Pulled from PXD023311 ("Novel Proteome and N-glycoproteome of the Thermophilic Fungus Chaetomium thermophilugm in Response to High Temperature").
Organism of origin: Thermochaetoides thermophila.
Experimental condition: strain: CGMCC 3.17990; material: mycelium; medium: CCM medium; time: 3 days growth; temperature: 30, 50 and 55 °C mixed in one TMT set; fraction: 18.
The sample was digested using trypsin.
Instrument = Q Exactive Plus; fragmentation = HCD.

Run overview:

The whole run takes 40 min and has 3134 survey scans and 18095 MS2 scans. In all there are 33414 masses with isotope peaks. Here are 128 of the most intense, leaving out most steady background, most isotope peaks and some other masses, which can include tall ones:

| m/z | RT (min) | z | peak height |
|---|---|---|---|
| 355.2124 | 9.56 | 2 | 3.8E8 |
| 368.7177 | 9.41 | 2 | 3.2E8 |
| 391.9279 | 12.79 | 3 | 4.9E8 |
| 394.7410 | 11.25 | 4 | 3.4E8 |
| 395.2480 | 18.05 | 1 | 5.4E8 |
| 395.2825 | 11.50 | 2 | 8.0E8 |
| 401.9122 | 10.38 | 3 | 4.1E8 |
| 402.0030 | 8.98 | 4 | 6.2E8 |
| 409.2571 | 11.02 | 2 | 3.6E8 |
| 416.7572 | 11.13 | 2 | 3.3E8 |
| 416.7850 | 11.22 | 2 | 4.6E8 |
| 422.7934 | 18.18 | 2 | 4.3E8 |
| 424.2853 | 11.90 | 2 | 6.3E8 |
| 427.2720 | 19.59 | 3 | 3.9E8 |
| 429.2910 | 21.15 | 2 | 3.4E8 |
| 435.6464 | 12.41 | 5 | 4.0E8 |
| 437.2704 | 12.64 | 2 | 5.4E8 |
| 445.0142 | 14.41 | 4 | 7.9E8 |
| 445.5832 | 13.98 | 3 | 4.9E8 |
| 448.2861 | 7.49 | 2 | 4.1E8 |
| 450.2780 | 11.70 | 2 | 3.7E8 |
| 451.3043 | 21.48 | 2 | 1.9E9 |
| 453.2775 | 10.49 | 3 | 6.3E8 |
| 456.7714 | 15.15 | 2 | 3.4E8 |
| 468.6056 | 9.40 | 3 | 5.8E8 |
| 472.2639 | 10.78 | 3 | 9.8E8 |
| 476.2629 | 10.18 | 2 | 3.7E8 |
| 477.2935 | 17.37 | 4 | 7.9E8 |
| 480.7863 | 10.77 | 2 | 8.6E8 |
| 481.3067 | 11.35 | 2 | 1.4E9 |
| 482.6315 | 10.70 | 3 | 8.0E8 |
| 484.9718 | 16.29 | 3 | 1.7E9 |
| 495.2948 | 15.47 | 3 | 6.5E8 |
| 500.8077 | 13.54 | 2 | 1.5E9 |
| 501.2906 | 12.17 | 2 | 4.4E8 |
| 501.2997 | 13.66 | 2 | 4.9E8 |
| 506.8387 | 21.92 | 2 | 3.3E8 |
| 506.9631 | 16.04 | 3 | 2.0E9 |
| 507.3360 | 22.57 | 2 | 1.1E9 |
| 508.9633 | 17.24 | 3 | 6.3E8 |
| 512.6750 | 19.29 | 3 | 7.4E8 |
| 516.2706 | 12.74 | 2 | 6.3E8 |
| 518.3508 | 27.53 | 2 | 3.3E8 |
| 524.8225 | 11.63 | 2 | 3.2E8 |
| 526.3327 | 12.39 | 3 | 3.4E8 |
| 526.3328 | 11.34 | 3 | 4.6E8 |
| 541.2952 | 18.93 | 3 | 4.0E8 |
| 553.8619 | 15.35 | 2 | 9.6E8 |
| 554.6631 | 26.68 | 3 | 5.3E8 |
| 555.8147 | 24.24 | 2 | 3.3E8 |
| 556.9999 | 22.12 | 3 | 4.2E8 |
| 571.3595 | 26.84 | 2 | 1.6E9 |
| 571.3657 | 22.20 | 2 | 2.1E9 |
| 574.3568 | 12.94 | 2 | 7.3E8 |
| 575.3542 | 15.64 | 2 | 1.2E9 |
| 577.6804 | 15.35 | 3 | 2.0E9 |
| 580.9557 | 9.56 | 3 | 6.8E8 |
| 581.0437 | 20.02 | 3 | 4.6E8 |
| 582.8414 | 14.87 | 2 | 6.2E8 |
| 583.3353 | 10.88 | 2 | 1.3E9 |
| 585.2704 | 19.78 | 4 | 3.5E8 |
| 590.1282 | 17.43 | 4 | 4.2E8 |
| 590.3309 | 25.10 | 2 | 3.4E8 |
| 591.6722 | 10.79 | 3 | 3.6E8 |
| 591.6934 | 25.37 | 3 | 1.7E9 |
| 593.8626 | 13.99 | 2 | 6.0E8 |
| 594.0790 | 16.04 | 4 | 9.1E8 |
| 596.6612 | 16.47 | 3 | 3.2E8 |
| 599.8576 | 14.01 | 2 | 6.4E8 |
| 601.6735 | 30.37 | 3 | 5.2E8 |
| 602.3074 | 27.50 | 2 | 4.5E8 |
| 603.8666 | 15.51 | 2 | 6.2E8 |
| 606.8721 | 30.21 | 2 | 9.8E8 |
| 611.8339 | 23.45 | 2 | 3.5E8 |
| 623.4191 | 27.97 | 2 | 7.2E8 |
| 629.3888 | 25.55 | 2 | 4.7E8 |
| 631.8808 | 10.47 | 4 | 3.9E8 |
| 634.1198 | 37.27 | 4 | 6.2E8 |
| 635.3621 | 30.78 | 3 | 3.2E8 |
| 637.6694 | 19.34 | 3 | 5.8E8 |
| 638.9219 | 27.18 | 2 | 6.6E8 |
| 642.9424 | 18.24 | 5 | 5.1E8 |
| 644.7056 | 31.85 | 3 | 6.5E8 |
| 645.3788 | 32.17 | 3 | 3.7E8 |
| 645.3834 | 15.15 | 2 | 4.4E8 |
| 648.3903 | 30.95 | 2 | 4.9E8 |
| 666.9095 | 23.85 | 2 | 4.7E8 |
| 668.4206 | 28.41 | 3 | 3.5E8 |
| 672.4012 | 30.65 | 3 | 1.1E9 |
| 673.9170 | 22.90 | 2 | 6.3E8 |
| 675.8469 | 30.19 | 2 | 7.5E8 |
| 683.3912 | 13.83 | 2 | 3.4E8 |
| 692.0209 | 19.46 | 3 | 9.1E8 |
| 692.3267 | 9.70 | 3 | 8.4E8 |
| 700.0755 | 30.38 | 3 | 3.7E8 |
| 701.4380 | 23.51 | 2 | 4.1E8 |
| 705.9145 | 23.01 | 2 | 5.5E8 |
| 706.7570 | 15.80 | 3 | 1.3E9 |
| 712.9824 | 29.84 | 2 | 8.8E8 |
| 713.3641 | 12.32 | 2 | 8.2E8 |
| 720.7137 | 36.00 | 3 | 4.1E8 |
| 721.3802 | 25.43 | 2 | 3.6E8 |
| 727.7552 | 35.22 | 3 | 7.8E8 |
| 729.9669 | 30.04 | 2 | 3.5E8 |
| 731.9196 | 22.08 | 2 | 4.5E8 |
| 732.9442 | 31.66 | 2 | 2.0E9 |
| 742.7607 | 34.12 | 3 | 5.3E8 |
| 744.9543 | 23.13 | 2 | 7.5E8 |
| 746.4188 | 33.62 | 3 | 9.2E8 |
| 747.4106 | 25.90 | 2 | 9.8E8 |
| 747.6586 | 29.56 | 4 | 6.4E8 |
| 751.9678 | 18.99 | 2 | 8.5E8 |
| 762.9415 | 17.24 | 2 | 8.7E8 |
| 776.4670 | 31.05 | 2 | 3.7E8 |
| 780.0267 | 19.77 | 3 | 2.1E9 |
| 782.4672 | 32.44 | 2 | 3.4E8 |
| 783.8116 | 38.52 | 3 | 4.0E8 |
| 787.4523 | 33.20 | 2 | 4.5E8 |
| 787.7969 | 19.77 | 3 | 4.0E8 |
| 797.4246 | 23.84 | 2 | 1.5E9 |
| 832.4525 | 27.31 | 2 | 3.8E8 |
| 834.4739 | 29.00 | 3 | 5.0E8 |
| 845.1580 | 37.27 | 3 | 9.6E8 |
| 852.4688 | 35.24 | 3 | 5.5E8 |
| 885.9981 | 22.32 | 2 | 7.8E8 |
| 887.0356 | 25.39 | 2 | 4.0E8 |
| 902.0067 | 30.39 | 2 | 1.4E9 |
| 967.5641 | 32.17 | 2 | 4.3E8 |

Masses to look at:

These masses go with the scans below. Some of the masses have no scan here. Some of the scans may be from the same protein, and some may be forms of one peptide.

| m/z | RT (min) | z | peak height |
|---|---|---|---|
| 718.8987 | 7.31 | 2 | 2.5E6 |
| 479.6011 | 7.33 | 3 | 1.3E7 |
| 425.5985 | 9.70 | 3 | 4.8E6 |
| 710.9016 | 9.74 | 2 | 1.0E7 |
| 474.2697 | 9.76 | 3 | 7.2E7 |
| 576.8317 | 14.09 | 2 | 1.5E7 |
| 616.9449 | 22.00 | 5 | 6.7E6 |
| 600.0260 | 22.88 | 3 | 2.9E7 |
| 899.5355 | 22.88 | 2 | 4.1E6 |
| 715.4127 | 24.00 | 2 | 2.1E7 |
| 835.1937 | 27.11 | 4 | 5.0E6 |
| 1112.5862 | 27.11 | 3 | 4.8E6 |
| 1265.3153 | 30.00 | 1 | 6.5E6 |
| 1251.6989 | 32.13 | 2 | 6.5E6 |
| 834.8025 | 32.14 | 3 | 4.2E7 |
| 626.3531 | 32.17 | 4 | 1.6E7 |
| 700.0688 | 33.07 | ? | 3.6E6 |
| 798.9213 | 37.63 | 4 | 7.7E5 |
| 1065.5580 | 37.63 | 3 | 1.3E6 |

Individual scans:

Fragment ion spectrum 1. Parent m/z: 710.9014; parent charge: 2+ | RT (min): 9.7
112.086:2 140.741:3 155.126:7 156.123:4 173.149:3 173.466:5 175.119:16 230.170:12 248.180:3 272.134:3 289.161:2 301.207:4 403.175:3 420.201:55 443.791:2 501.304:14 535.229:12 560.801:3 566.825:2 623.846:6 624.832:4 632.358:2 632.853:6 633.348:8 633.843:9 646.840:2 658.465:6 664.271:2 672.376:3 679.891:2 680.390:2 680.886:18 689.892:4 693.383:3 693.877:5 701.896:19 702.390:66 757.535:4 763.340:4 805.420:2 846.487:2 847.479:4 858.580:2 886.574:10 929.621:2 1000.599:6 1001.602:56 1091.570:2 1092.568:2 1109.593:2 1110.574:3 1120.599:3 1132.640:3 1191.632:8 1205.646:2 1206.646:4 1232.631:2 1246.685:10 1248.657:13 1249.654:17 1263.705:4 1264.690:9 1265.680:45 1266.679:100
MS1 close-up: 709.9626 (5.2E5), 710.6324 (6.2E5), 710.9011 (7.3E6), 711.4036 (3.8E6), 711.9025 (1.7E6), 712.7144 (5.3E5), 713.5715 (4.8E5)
Suggested sequence: [TMT6plex]-AK[TMT6plex]VEDMNR
Certainty: very high, 99%
Annotation: parent-NH3^2 (702.390), b5 (1001.602), y3 (420.201), parent-H2O^2 (701.896), y1 (175.119), b5^2 (501.304), whole tag (230.170), y4 (535.229), b7 (1246.685), b4 (886.574), b2 (658.465), b7^2 (623.846), b3 (757.535), y6 (763.340), b1 (301.207), y7 (1120.599), b6 (1132.640), y2-NH3 (272.134), y3-NH3 (403.175), y7^2 (560.801), y5 (664.271), imm R-NH3 (112.086), y2 (289.161), b4^2 (443.791), b6^2 (566.825), a4 (858.580)

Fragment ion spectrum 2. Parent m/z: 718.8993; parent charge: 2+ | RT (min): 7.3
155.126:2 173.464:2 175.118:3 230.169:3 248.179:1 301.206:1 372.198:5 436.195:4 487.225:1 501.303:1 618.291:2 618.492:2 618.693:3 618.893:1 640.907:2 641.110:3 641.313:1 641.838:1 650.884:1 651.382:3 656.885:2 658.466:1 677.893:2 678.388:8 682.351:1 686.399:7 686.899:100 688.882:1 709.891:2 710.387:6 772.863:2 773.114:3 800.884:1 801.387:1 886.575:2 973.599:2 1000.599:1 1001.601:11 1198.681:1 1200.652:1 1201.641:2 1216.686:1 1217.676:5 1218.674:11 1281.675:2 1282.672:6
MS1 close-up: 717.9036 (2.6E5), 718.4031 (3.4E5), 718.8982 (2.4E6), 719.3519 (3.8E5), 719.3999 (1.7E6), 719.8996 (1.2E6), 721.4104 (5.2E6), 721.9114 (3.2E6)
Compared with scan 1, this peptide measures about 16.00 Da heavier. Shared peaks include that scan's b1, b2, b4, b5, b5^2 and y1. Moved by the same mass: scan 1's y3 to 436.195.
Suggested sequence: [TMT6plex]-AK[TMT6plex]VEDM[Oxidation]NR
Certainty: high, 90%
Annotation: parent-CH4SO^2 (686.899), b5 (1001.601), parent-NH3^2 (710.387), y3-CH4SO (372.198), y3 (436.195), y1 (175.118), whole tag (230.169), parent-H2O^2 (709.891), a5 (973.599), b4 (886.575), b5^2 (501.303), b7-CH4SO (1198.681), y4-CH4SO (487.225), b1 (301.206), b2 (658.466)

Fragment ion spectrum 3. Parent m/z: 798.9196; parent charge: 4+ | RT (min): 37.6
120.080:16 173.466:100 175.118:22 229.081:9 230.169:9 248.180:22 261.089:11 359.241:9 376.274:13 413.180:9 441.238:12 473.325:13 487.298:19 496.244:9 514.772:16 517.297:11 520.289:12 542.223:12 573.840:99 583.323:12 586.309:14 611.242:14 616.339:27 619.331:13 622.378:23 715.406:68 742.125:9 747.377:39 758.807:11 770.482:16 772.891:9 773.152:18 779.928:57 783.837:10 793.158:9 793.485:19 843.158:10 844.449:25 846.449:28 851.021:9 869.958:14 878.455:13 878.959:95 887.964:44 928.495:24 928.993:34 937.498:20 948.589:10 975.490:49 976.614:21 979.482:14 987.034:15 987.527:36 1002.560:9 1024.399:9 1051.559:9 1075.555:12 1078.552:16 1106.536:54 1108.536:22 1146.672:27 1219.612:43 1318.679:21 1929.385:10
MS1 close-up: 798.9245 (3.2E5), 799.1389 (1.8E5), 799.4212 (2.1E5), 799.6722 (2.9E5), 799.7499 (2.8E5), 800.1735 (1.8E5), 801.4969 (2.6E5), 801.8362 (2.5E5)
Suggested sequence: [TMT6plex]-K[TMT6plex]ESETLPWEESVVIMEVMEQALR with an M+1 precursor
Certainty: very high, 99%
Annotation: b6^2 (573.840), b11-H2O^2 (878.959), b8^2 (715.406), b9^2 (779.928), y9 (1106.536), y8 (975.490), b11^2 (887.964), y10 (1219.612), y6 (747.377), b12-NH3^2 (928.993), y7 (846.449), y5 (616.339), b6 (1146.672), b10^2 (844.449), b12-H2O^2 (928.495), y1 (175.118), y11 (1318.679), b12^2 (937.498), y4 (487.298), b13^2 (987.034), int. PWEE (542.223), b5^2 (517.297), int. ME (261.089), int. PWE (413.180), whole tag (230.169), y3 (359.241)

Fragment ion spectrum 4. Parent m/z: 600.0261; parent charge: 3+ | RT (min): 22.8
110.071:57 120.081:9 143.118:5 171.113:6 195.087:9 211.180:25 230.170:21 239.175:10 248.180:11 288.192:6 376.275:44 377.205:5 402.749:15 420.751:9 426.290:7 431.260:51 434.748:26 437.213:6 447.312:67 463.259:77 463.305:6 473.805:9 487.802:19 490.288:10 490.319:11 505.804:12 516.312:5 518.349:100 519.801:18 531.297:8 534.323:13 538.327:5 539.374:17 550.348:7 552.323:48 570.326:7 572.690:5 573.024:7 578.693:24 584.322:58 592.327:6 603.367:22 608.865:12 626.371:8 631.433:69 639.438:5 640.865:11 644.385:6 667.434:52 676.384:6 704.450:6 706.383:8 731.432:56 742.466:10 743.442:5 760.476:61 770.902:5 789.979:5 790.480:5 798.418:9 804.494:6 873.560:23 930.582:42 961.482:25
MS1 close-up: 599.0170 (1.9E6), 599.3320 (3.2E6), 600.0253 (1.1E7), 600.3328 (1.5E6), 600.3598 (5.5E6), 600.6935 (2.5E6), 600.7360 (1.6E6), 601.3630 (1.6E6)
Suggested sequence: [TMT6plex]-M[Oxidation]LIQHGLELAAK[TMT6plex]
Certainty: very high, 99%
Annotation: y3 (518.349), b6^2 (463.259), y4 (631.433), y2 (447.312), y5 (760.476), b8^2 (584.322), imm H (110.071), b4 (731.432), b4-CH4SO (667.434), y1 (376.275), y7 (930.582), b5^2 (434.748), parent-CH4SO^3 (578.693), y6 (873.560), b3 (603.367), whole tag (230.170), b7^2 (519.801), b3-CH4SO (539.374), y8^2 (534.323), b9^2 (640.865), y5-H2O (742.466), b2 (490.288), int. HG (195.087), b2-CH4SO (426.290), b5-CH4SO (804.494), int. GL (171.113), b10^2 (676.384), int. HGLE (437.213), b1 (377.205), int. GL-CO (143.118), y5-NH3 (743.442)

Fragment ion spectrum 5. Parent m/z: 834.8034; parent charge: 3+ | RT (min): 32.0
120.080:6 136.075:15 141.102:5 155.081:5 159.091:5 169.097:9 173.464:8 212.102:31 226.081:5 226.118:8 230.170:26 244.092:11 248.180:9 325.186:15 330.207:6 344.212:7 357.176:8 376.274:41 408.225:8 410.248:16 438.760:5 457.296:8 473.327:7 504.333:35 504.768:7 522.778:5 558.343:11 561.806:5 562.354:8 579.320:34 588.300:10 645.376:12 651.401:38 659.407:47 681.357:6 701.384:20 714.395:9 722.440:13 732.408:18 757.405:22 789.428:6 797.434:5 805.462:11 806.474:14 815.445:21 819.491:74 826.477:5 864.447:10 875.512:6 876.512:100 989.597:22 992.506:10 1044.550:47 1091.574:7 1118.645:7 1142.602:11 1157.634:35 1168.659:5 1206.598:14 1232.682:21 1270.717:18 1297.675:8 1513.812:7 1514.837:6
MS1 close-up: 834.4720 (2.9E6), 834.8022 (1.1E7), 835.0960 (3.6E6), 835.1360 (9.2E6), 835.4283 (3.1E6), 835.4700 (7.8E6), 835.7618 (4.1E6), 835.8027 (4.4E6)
Suggested sequence: [TMT6plex]-NLTSSTPNLINELGPAFQK[TMT6plex]
Certainty: very high, 99%
Annotation: y6 (876.512), y5 (819.491), b8 (1044.550), y1 (376.274), y3 (651.401), b9 (1157.634), y2 (504.333), int. PN (212.102), whole tag (230.170), y7 (989.597), b6-H2O (815.445), y9 (1232.682), b5 (732.408), b10 (1270.717), y5^2 (410.248), int. PNL (325.186), y4 (722.440), b4 (645.376), int. NE (244.092), b3 (558.343), b5-H2O (714.395), int. PA (169.097), b2 (457.296), int. GPA (226.118), int. INE (357.176), b12 (1513.812), b1 (344.212), y8 (1118.645), int. PNLINE (681.357), imm F (120.080), y13-H2O^2 (826.477), int. PA-CO (141.102), y6^2 (438.760), int. GP (155.081), int. NE-H2O (226.081)

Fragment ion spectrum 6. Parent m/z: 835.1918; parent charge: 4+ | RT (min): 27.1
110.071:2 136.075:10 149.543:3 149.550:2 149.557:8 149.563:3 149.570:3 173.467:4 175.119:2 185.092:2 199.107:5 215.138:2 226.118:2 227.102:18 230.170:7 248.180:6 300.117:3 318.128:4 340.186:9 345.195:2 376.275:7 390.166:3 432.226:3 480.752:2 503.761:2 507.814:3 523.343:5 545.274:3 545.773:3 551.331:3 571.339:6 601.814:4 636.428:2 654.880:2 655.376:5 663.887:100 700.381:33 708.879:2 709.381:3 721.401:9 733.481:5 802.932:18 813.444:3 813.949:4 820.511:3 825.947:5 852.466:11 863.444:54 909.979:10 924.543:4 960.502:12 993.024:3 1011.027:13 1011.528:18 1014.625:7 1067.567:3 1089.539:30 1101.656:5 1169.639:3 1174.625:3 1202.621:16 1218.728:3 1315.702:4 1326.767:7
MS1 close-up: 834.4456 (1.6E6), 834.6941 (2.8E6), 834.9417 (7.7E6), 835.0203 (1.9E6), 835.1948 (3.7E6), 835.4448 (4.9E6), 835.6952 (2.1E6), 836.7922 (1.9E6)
Suggested sequence: [TMT6plex]-QGGVEYPELITTDVYDPQSPLNTGK[TMT6plex]R with an M+2 precursor
Certainty: very high, 99%
Annotation: y10^2 (663.887), b6 (863.444), b5 (700.381), b8 (1089.539), y16^2 isotope (1011.528), y12^2 (802.932), int. PE (227.102), b9 (1202.621), y16^2 (1011.027), b7 (960.502), y13^2 (852.466), y14^2 (909.979), imm Y (136.075), y11^2 (721.401), int. PEL (340.186), y7 (1014.625), y10 (1326.767), whole tag (230.170), b4 (571.339), y10-NH3^2 (655.376), y8 (1101.656), int. PE-CO (199.107), int. TTD (318.128), b10 (1315.702), y17^2 (1067.567), y7^2 (507.814), y8^2 (551.331), int. TTD-H2O (300.117), int. EYP (390.166), a9 (1174.625), int. SP (185.092), y10-H2O^2 (654.880), y1 (175.119), int. IT (215.138), int. PQ (226.118)

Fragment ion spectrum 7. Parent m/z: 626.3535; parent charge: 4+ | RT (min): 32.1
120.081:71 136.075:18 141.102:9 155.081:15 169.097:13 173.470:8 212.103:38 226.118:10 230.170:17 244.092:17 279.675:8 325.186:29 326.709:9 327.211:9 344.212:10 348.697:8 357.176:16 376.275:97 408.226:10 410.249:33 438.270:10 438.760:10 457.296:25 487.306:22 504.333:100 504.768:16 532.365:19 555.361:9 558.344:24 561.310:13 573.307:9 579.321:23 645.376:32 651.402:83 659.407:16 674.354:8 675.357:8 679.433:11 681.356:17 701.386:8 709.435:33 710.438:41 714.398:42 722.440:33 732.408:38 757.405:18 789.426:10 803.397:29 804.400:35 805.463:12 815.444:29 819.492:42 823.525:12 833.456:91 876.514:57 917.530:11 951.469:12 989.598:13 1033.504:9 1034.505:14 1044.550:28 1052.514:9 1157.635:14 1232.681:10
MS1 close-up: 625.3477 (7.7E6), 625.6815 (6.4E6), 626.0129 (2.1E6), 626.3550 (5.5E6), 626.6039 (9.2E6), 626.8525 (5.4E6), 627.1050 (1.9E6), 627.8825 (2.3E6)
The same neutral mass as scan 5, in a different charge state and at about the same time. The peaks in common include scan 5's y3, y4, y5, y5^2, y6, y6^2, y7 and y9.
Suggested sequence: [TMT6plex]-NLTSSTPNLINELGPAFQK[TMT6plex]
Certainty: very high, 99%
Annotation: y2 (504.333), y1 (376.275), b6 (833.456), y3 (651.402), imm F (120.081), y6 (876.514), y5 (819.492), b5-H2O (714.398), int. PN (212.103), b5 (732.408), y5^2 (410.249), y4 (722.440), b4 (645.376), b6-H2O (815.444), int. PNL (325.186), b8 (1044.550), b2 (457.296), b3 (558.344), y2-NH3 (487.306), int. PNLINE (681.356), whole tag (230.170), int. NE (244.092), int. INE (357.176), int. GP (155.081), b9 (1157.635), y7 (989.598), int. PA (169.097), a6 (805.463), y6^2 (438.760), b1 (344.212), int. PNLI (438.270), int. GPA (226.118), y9 (1232.681), int. PA-CO (141.102)
Further peaks fit a co-eluting peptide: [TMT6plex]-DLDTEFTLGPGILPR/3 at m/z 625.01, with y5 (555.361), b3 (573.307), b4 (674.354), y7 (709.435), b5 (803.397)

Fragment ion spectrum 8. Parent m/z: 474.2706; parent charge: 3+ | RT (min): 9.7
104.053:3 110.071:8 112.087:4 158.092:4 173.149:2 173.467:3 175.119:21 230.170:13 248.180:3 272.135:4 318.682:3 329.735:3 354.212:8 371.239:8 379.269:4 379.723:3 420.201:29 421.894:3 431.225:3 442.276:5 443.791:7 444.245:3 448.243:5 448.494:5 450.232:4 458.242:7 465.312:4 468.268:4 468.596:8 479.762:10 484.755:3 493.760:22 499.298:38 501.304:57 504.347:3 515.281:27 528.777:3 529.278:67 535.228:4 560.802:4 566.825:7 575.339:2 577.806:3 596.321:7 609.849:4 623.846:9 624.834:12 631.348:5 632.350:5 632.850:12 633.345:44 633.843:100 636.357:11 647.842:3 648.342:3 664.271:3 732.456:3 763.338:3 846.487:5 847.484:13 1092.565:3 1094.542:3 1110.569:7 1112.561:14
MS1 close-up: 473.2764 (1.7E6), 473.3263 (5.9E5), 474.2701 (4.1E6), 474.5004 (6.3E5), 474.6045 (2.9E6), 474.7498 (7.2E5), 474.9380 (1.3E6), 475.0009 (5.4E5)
The same neutral mass as scan 1, in a different charge state and at about the same time. The peaks in common include that scan's b6^2, b7^2, y1, y3, y4, y5, y6 and y7^2.
Suggested sequence: [TMT6plex]-AK[TMT6plex]VEDMNR
Certainty: very high, 99%
Annotation: b5^2 (501.304), y3 (420.201), y1 (175.119), whole tag (230.170), b7^2 (623.846), parent-NH3^3 (468.596), b6^2 (566.825), b4^2 (443.791), y4 (535.228), y7^2 (560.802), b3^2 (379.269), y2-NH3 (272.135), y1-NH3 (158.092), parent-H2O^3 (468.268), imm R-NH3 (112.087), y6 (763.338), b2^2 (329.735), y5 (664.271), imm M (104.053)

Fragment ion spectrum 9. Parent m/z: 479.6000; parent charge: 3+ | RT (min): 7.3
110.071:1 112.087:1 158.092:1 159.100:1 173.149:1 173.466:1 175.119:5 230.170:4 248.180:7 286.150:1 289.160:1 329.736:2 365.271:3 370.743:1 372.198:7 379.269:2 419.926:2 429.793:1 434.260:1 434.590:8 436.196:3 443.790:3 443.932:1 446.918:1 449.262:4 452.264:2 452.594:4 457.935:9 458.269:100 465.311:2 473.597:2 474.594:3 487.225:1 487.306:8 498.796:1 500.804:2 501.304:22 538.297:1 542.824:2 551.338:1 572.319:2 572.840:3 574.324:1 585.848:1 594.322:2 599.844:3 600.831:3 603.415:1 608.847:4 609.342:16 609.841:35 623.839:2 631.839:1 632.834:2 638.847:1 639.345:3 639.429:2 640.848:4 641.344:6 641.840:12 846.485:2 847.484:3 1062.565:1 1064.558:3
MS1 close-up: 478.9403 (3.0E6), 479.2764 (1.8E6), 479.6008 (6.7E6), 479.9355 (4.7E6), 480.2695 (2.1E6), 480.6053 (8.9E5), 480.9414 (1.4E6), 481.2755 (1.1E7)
Same neutral mass as scan 2, at another charge and at about the same time. Shared peaks include scan 2's b5^2, y1 and y3.
Suggested sequence: [TMT6plex]-AK[TMT6plex]VEDM[Oxidation]NR
Certainty: high, 90%
Annotation: parent-CH4SO^3 (458.269), b5^2 (501.304), y3-CH4SO (372.198), y1 (175.119), whole tag (230.170), b4^2 (443.790), y3 (436.196), parent-H2O^3 (473.597), b3^2 (379.269), b2^2 (329.736), y4-CH4SO (487.225), y1-NH3 (158.092), imm R-NH3 (112.087), y2 (289.160), b7^2 (631.839)

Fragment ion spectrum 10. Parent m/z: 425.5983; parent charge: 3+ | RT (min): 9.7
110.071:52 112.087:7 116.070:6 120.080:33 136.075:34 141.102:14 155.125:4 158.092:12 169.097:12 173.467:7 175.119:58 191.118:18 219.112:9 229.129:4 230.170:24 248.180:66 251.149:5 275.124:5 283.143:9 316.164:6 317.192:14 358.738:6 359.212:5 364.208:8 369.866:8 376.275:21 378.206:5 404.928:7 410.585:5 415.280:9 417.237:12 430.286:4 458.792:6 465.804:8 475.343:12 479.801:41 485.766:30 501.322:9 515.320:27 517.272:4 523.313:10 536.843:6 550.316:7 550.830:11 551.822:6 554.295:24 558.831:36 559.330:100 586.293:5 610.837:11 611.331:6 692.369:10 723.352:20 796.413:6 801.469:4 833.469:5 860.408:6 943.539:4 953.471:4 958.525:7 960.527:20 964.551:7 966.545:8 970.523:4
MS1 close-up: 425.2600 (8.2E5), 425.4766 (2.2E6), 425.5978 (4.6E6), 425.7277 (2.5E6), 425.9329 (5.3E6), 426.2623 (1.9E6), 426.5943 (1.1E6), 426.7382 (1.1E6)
Suggested sequence: [TMT6plex]-EK[TMT6plex]LEAAR
Certainty: very high, 98%
Annotation: y1 (175.119), b4^2 (479.801), b5^2 (515.320), whole tag (230.170), y3 (317.192), y1-NH3 (158.092), b3^2 (415.280), imm R-NH3 (112.087), y6^2 (458.792), b2^2 (358.738), b1 (359.212), y2-NH3 (229.129)

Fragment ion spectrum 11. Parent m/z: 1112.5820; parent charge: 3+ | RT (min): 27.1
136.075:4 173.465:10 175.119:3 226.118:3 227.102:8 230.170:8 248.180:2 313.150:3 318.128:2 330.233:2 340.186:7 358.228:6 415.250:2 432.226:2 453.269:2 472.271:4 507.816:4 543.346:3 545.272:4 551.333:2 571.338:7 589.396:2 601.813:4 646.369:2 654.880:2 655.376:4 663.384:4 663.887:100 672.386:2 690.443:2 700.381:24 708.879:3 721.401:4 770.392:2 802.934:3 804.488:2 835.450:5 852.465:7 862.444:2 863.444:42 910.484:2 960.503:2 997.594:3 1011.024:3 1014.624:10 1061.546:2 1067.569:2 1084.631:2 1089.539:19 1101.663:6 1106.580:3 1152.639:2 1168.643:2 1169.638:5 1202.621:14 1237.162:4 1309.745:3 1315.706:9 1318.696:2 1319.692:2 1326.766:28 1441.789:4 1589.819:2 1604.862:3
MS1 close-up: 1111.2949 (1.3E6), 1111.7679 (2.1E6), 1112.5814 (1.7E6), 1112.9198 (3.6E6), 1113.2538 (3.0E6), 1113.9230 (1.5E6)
Suggested sequence: [TMT6plex]-QGGVEYPELITTDVYDPQSPLNTGK[TMT6plex]R
Certainty: very high, 99%
Annotation: y10^2 (663.887), b6 (863.444), y10 (1326.766), b5 (700.381), b8 (1089.539), b9 (1202.621), y7 (1014.624), b10 (1315.706), whole tag (230.170), int. PE (227.102), y13^2 (852.465), int. PEL (340.186), b4 (571.338), b1 (358.228), y8 (1101.663), a6 (835.450), y20^2 (1237.162), imm Y (136.075), y11 (1441.789), b3 (472.271), y7^2 (507.816), y10-NH3^2 (655.376), y11^2 (721.401), a4 (543.346), int. PQS (313.150), y1 (175.119), y10-NH3 (1309.745), int. PQ (226.118), parent-H2O^3 (1106.580), y16^2 (1011.024), y7-NH3 (997.594), y12 (1604.862), y12^2 (802.934), y10-H2O^2 (654.880), y17^2 (1067.569), y8^2 (551.333), y4 (690.443), b2 (415.250), y5 (804.488), int. TTD (318.128), int. PELI (453.269), a1 (330.233), a5 (672.386), y21^2 (1318.696), b7 (960.503), y3 (589.396), y8-NH3 (1084.631), a8 (1061.546)

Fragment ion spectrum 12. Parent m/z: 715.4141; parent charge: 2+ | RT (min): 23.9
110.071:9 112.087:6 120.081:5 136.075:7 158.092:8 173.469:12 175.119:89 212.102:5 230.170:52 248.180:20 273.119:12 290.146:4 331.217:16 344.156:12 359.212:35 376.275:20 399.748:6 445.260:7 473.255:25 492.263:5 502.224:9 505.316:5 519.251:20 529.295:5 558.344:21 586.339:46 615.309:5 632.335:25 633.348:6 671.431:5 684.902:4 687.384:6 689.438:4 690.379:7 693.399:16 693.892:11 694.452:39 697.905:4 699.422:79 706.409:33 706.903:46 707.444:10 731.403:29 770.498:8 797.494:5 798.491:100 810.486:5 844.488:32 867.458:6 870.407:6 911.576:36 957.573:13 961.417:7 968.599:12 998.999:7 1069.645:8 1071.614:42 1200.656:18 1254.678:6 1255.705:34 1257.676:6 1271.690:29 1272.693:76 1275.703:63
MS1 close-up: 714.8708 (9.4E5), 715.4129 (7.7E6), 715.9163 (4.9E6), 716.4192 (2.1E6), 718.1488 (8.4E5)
Suggested sequence: [TMT6plex]-ENLLVIGTADR
Certainty: very high, 99%
Annotation: b5 (798.491), y1 (175.119), b4 (699.422), whole tag (230.170), parent-NH3^2 (706.903), b3 (586.339), y10 (1071.614), b6 (911.576), b1 (359.212), b10 (1255.705), parent-H2O^2 (706.409), y8 (844.488), y7 (731.403), b2 (473.255), y6 (632.335), a3 (558.344), y5 (519.251), a1 (331.217), y9 (957.573), y3-NH3 (344.156), b7 (968.599), y2-NH3 (273.119), y5-NH3 (502.224), b8 (1069.645), y1-NH3 (158.092), a5 (770.498), a2 (445.260), imm R-NH3 (112.087), y6-NH3 (615.309), a4 (671.431), y2 (290.146)

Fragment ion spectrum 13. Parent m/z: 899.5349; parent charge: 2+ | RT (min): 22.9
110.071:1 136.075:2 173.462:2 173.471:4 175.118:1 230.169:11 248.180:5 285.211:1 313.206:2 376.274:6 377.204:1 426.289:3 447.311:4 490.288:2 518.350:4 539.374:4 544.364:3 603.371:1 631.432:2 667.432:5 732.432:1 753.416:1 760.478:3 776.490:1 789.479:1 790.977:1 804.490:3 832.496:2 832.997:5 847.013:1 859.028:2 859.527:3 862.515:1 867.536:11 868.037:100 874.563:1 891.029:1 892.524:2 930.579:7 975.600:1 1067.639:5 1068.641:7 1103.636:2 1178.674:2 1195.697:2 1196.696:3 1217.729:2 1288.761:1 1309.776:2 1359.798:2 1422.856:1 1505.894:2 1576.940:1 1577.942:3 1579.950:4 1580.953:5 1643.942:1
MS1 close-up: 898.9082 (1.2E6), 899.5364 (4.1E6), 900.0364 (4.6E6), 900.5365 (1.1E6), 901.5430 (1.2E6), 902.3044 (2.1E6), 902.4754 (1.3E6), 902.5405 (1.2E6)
Same neutral mass as scan 4, in a different charge state and at about the same time. Recurring here: that scan's b2, b3, y1, y2, y3, y4, y5 and y7.
Suggested sequence: [TMT6plex]-M[Oxidation]LIQHGLELAAK[TMT6plex]
Certainty: very high, 99%
Annotation: parent-CH4SO^2 (867.536), whole tag (230.169), y7 (930.579), y1 (376.274), y8 (1067.639), b4-CH4SO (667.432), b3-CH4SO (539.374), y2 (447.311), y3 (518.350), b2-CH4SO (426.289), b5-CH4SO (804.490), y5 (760.478), y9-NH3 (1178.674), y4 (631.432), b2 (490.288), b8-CH4SO (1103.636), y9 (1195.697), imm H (110.071), b3 (603.371), b1 (377.204), parent-NH3^2 (891.029)

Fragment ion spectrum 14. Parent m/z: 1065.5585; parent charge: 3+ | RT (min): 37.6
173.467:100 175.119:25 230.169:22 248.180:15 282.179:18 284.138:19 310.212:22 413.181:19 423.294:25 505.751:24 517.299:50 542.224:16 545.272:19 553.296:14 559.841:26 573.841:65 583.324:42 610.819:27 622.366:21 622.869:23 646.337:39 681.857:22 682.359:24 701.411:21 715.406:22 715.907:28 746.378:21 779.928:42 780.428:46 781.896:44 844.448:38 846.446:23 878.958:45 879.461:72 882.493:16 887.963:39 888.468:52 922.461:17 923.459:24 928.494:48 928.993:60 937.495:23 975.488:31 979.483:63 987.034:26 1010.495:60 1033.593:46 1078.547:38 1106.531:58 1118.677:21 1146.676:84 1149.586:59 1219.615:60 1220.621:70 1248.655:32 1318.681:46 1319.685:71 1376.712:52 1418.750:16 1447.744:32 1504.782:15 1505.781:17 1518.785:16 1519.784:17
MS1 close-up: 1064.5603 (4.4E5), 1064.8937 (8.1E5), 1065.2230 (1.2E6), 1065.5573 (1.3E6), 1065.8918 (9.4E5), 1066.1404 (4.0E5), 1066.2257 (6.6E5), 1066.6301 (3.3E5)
Suggested sequence: [TMT6plex]-K[TMT6plex]ESETLPWEESVVIMEVMEQALR with an M+3 precursor
Certainty: very high, 99%
Annotation: b6 (1146.676), b11-H2O^2 isotope (879.461), y11 isotope (1319.685), y10 isotope (1220.621), b6^2 (573.841), y10 (1219.615), b12-NH3^2 (928.993), y9 (1106.531), b11^2 isotope (888.468), b5^2 (517.299), b12-H2O^2 (928.494), b9^2 isotope (780.428), b5 (1033.593), y11 (1318.681), b11-H2O^2 (878.958), b9^2 (779.928), b11^2 (887.963), b10^2 (844.448), y8 (975.488), b8^2 isotope (715.907), b13^2 (987.034), y1 (175.119), b7^2 isotope (622.869), b12^2 (937.495), y7 (846.446), whole tag (230.169), b8^2 (715.406), a6 (1118.677), b7^2 (622.366), int. PW (284.138), int. PWE (413.181), y13 isotope (1505.781), int. PWEE (542.224), y13 (1504.782)

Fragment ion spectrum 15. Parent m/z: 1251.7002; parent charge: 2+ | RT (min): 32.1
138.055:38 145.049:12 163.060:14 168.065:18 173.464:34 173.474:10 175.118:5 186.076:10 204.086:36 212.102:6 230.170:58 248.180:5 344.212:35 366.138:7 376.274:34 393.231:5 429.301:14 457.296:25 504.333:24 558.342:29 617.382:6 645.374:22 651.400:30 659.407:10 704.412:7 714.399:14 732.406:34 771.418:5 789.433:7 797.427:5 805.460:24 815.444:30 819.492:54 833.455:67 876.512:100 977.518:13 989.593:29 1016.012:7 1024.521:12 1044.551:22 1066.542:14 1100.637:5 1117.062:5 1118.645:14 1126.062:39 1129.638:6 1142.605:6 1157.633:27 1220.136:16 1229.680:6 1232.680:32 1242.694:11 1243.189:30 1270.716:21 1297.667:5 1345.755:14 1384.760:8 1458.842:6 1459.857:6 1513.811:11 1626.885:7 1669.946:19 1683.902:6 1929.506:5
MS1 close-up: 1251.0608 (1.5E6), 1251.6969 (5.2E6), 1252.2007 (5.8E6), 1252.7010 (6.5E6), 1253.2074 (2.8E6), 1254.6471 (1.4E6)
The same neutral mass as scan 7, in a different charge state and at about the same time. Shared peaks include that scan's b9, y1, y2, y3, y5, y6, y7 and y9.
Suggested sequence: [TMT6plex]-NLTSSTPNLINELGPAFQK[TMT6plex]
Certainty: very high, 99%
Annotation: y6 (876.512), b6 (833.455), whole tag (230.170), y5 (819.492), b1 (344.212), b5 (732.406), y1 (376.274), y9 (1232.680), b6-H2O (815.444), y3 (651.400), parent-NH3^2 (1243.189), y7 (989.593), b3 (558.342), b9 (1157.633), b2 (457.296), y2 (504.333), a6 (805.460), b8 (1044.551), b4 (645.374), b10 (1270.716), y13 (1669.946), y10 (1345.755), a2 (429.301), y8 (1118.645), b5-H2O (714.399), parent-H2O^2 (1242.694), b12 (1513.811), b11 (1384.760), b13 (1626.885), a5 (704.412), a4 (617.382), b14 (1683.902), a9 (1129.638), int. PN (212.102), y11 isotope (1459.857), y11 (1458.842)

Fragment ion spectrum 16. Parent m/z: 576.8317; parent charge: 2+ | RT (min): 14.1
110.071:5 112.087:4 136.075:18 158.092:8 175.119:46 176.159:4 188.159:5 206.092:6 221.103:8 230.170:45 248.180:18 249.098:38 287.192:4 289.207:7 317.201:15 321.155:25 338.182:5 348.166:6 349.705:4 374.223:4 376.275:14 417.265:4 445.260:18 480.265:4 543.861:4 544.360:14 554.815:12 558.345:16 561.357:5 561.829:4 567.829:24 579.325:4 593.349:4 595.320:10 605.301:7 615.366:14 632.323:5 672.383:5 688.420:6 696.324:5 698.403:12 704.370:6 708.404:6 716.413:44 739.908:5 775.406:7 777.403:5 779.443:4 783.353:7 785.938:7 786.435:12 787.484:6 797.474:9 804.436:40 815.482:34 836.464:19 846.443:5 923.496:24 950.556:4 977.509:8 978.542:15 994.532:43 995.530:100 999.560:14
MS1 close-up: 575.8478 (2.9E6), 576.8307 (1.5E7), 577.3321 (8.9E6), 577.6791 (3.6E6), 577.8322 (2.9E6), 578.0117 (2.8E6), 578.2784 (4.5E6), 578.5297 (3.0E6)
Suggested sequence: [TMT6plex]-SGAIGTVYR
Certainty: very high, 99%
Annotation: y1 (175.119), whole tag (230.170), b6 (716.413), b7 (815.482), y2-NH3 (321.155), parent-H2O^2 (567.829), y8 (836.464), b3 (445.260), imm Y (136.075), b4 (558.345), b8 (978.542), b1 (317.201), b5 (615.366), b6-H2O (698.403), y5 (595.320), b7-H2O (797.474), y1-NH3 (158.092), a1 (289.207), a6 (688.420), a7 (787.484), y6 (708.404), y2 (338.182), y7 (779.443), imm R-NH3 (112.087), a8 (950.556), b2 (374.223), a3 (417.265)

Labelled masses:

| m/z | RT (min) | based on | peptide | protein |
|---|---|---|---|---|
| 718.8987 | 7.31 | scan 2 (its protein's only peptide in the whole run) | [TMT6plex]-AK[TMT6plex]VEDM[Oxidation]NR | 60S ribosomal protein L36 (G0SGG0) (rests on one peptide) |
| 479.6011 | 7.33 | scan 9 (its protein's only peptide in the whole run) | [TMT6plex]-AK[TMT6plex]VEDM[Oxidation]NR | 60S ribosomal protein L36 (G0SGG0) (rests on one peptide) |
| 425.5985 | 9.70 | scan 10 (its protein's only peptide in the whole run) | [TMT6plex]-EK[TMT6plex]LEAAR | Ubiquitin-like domain-containing protein (G0SGL0) (rests on one peptide) |
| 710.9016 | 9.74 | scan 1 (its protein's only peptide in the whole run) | [TMT6plex]-AK[TMT6plex]VEDMNR | 60S ribosomal protein L36 (G0SGG0) (rests on one peptide) |
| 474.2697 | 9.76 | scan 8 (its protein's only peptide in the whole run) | [TMT6plex]-AK[TMT6plex]VEDMNR | 60S ribosomal protein L36 (G0SGG0) (rests on one peptide) |
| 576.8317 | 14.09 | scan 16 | [TMT6plex]-SGAIGTVYR | D-xylose 1-dehydrogenase (NADP(+), D-xylono-1,5-lactone-forming) (G0S017) |
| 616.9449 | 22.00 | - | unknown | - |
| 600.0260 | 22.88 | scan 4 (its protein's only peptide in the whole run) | [TMT6plex]-M[Oxidation]LIQHGLELAAK[TMT6plex] | N-acetyltransferase domain-containing protein (G0S0L7) (rests on one peptide) |
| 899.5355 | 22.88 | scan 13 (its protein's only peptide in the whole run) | [TMT6plex]-M[Oxidation]LIQHGLELAAK[TMT6plex] | N-acetyltransferase domain-containing protein (G0S0L7) (rests on one peptide) |
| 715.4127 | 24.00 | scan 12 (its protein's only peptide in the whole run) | [TMT6plex]-ENLLVIGTADR | GLE2 (rests on one peptide) |
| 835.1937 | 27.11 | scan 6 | [TMT6plex]-QGGVEYPELITTDVYDPQSPLNTGK[TMT6plex]R with an M+2 precursor | D-xylose 1-dehydrogenase (NADP(+), D-xylono-1,5-lactone-forming) (G0S017) |
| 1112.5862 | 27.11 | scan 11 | [TMT6plex]-QGGVEYPELITTDVYDPQSPLNTGK[TMT6plex]R | D-xylose 1-dehydrogenase (NADP(+), D-xylono-1,5-lactone-forming) (G0S017) |
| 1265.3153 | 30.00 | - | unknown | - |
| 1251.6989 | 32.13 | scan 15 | [TMT6plex]-NLTSSTPNLINELGPAFQK[TMT6plex] | CTHT_0041430 |
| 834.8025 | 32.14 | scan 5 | [TMT6plex]-NLTSSTPNLINELGPAFQK[TMT6plex] | CTHT_0041430 |
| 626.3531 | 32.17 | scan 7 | [TMT6plex]-NLTSSTPNLINELGPAFQK[TMT6plex] | CTHT_0041430 |
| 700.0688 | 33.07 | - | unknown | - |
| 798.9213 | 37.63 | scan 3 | [TMT6plex]-K[TMT6plex]ESETLPWEESVVIMEVMEQALR with an M+1 precursor | D-xylose 1-dehydrogenase (NADP(+), D-xylono-1,5-lactone-forming) (G0S017) |
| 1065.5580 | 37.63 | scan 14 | [TMT6plex]-K[TMT6plex]ESETLPWEESVVIMEVMEQALR with an M+3 precursor | D-xylose 1-dehydrogenase (NADP(+), D-xylono-1,5-lactone-forming) (G0S017) |

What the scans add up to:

- Scans 3, 6, 11, 14 and 16: 3 peptides of D-xylose 1-dehydrogenase (NADP(+), D-xylono-1,5-lactone-forming) (CTHT_0008410, G0S017, Chaetomium thermophilum). These scans cover residues 155-163 and 343-391 of its 391 residues.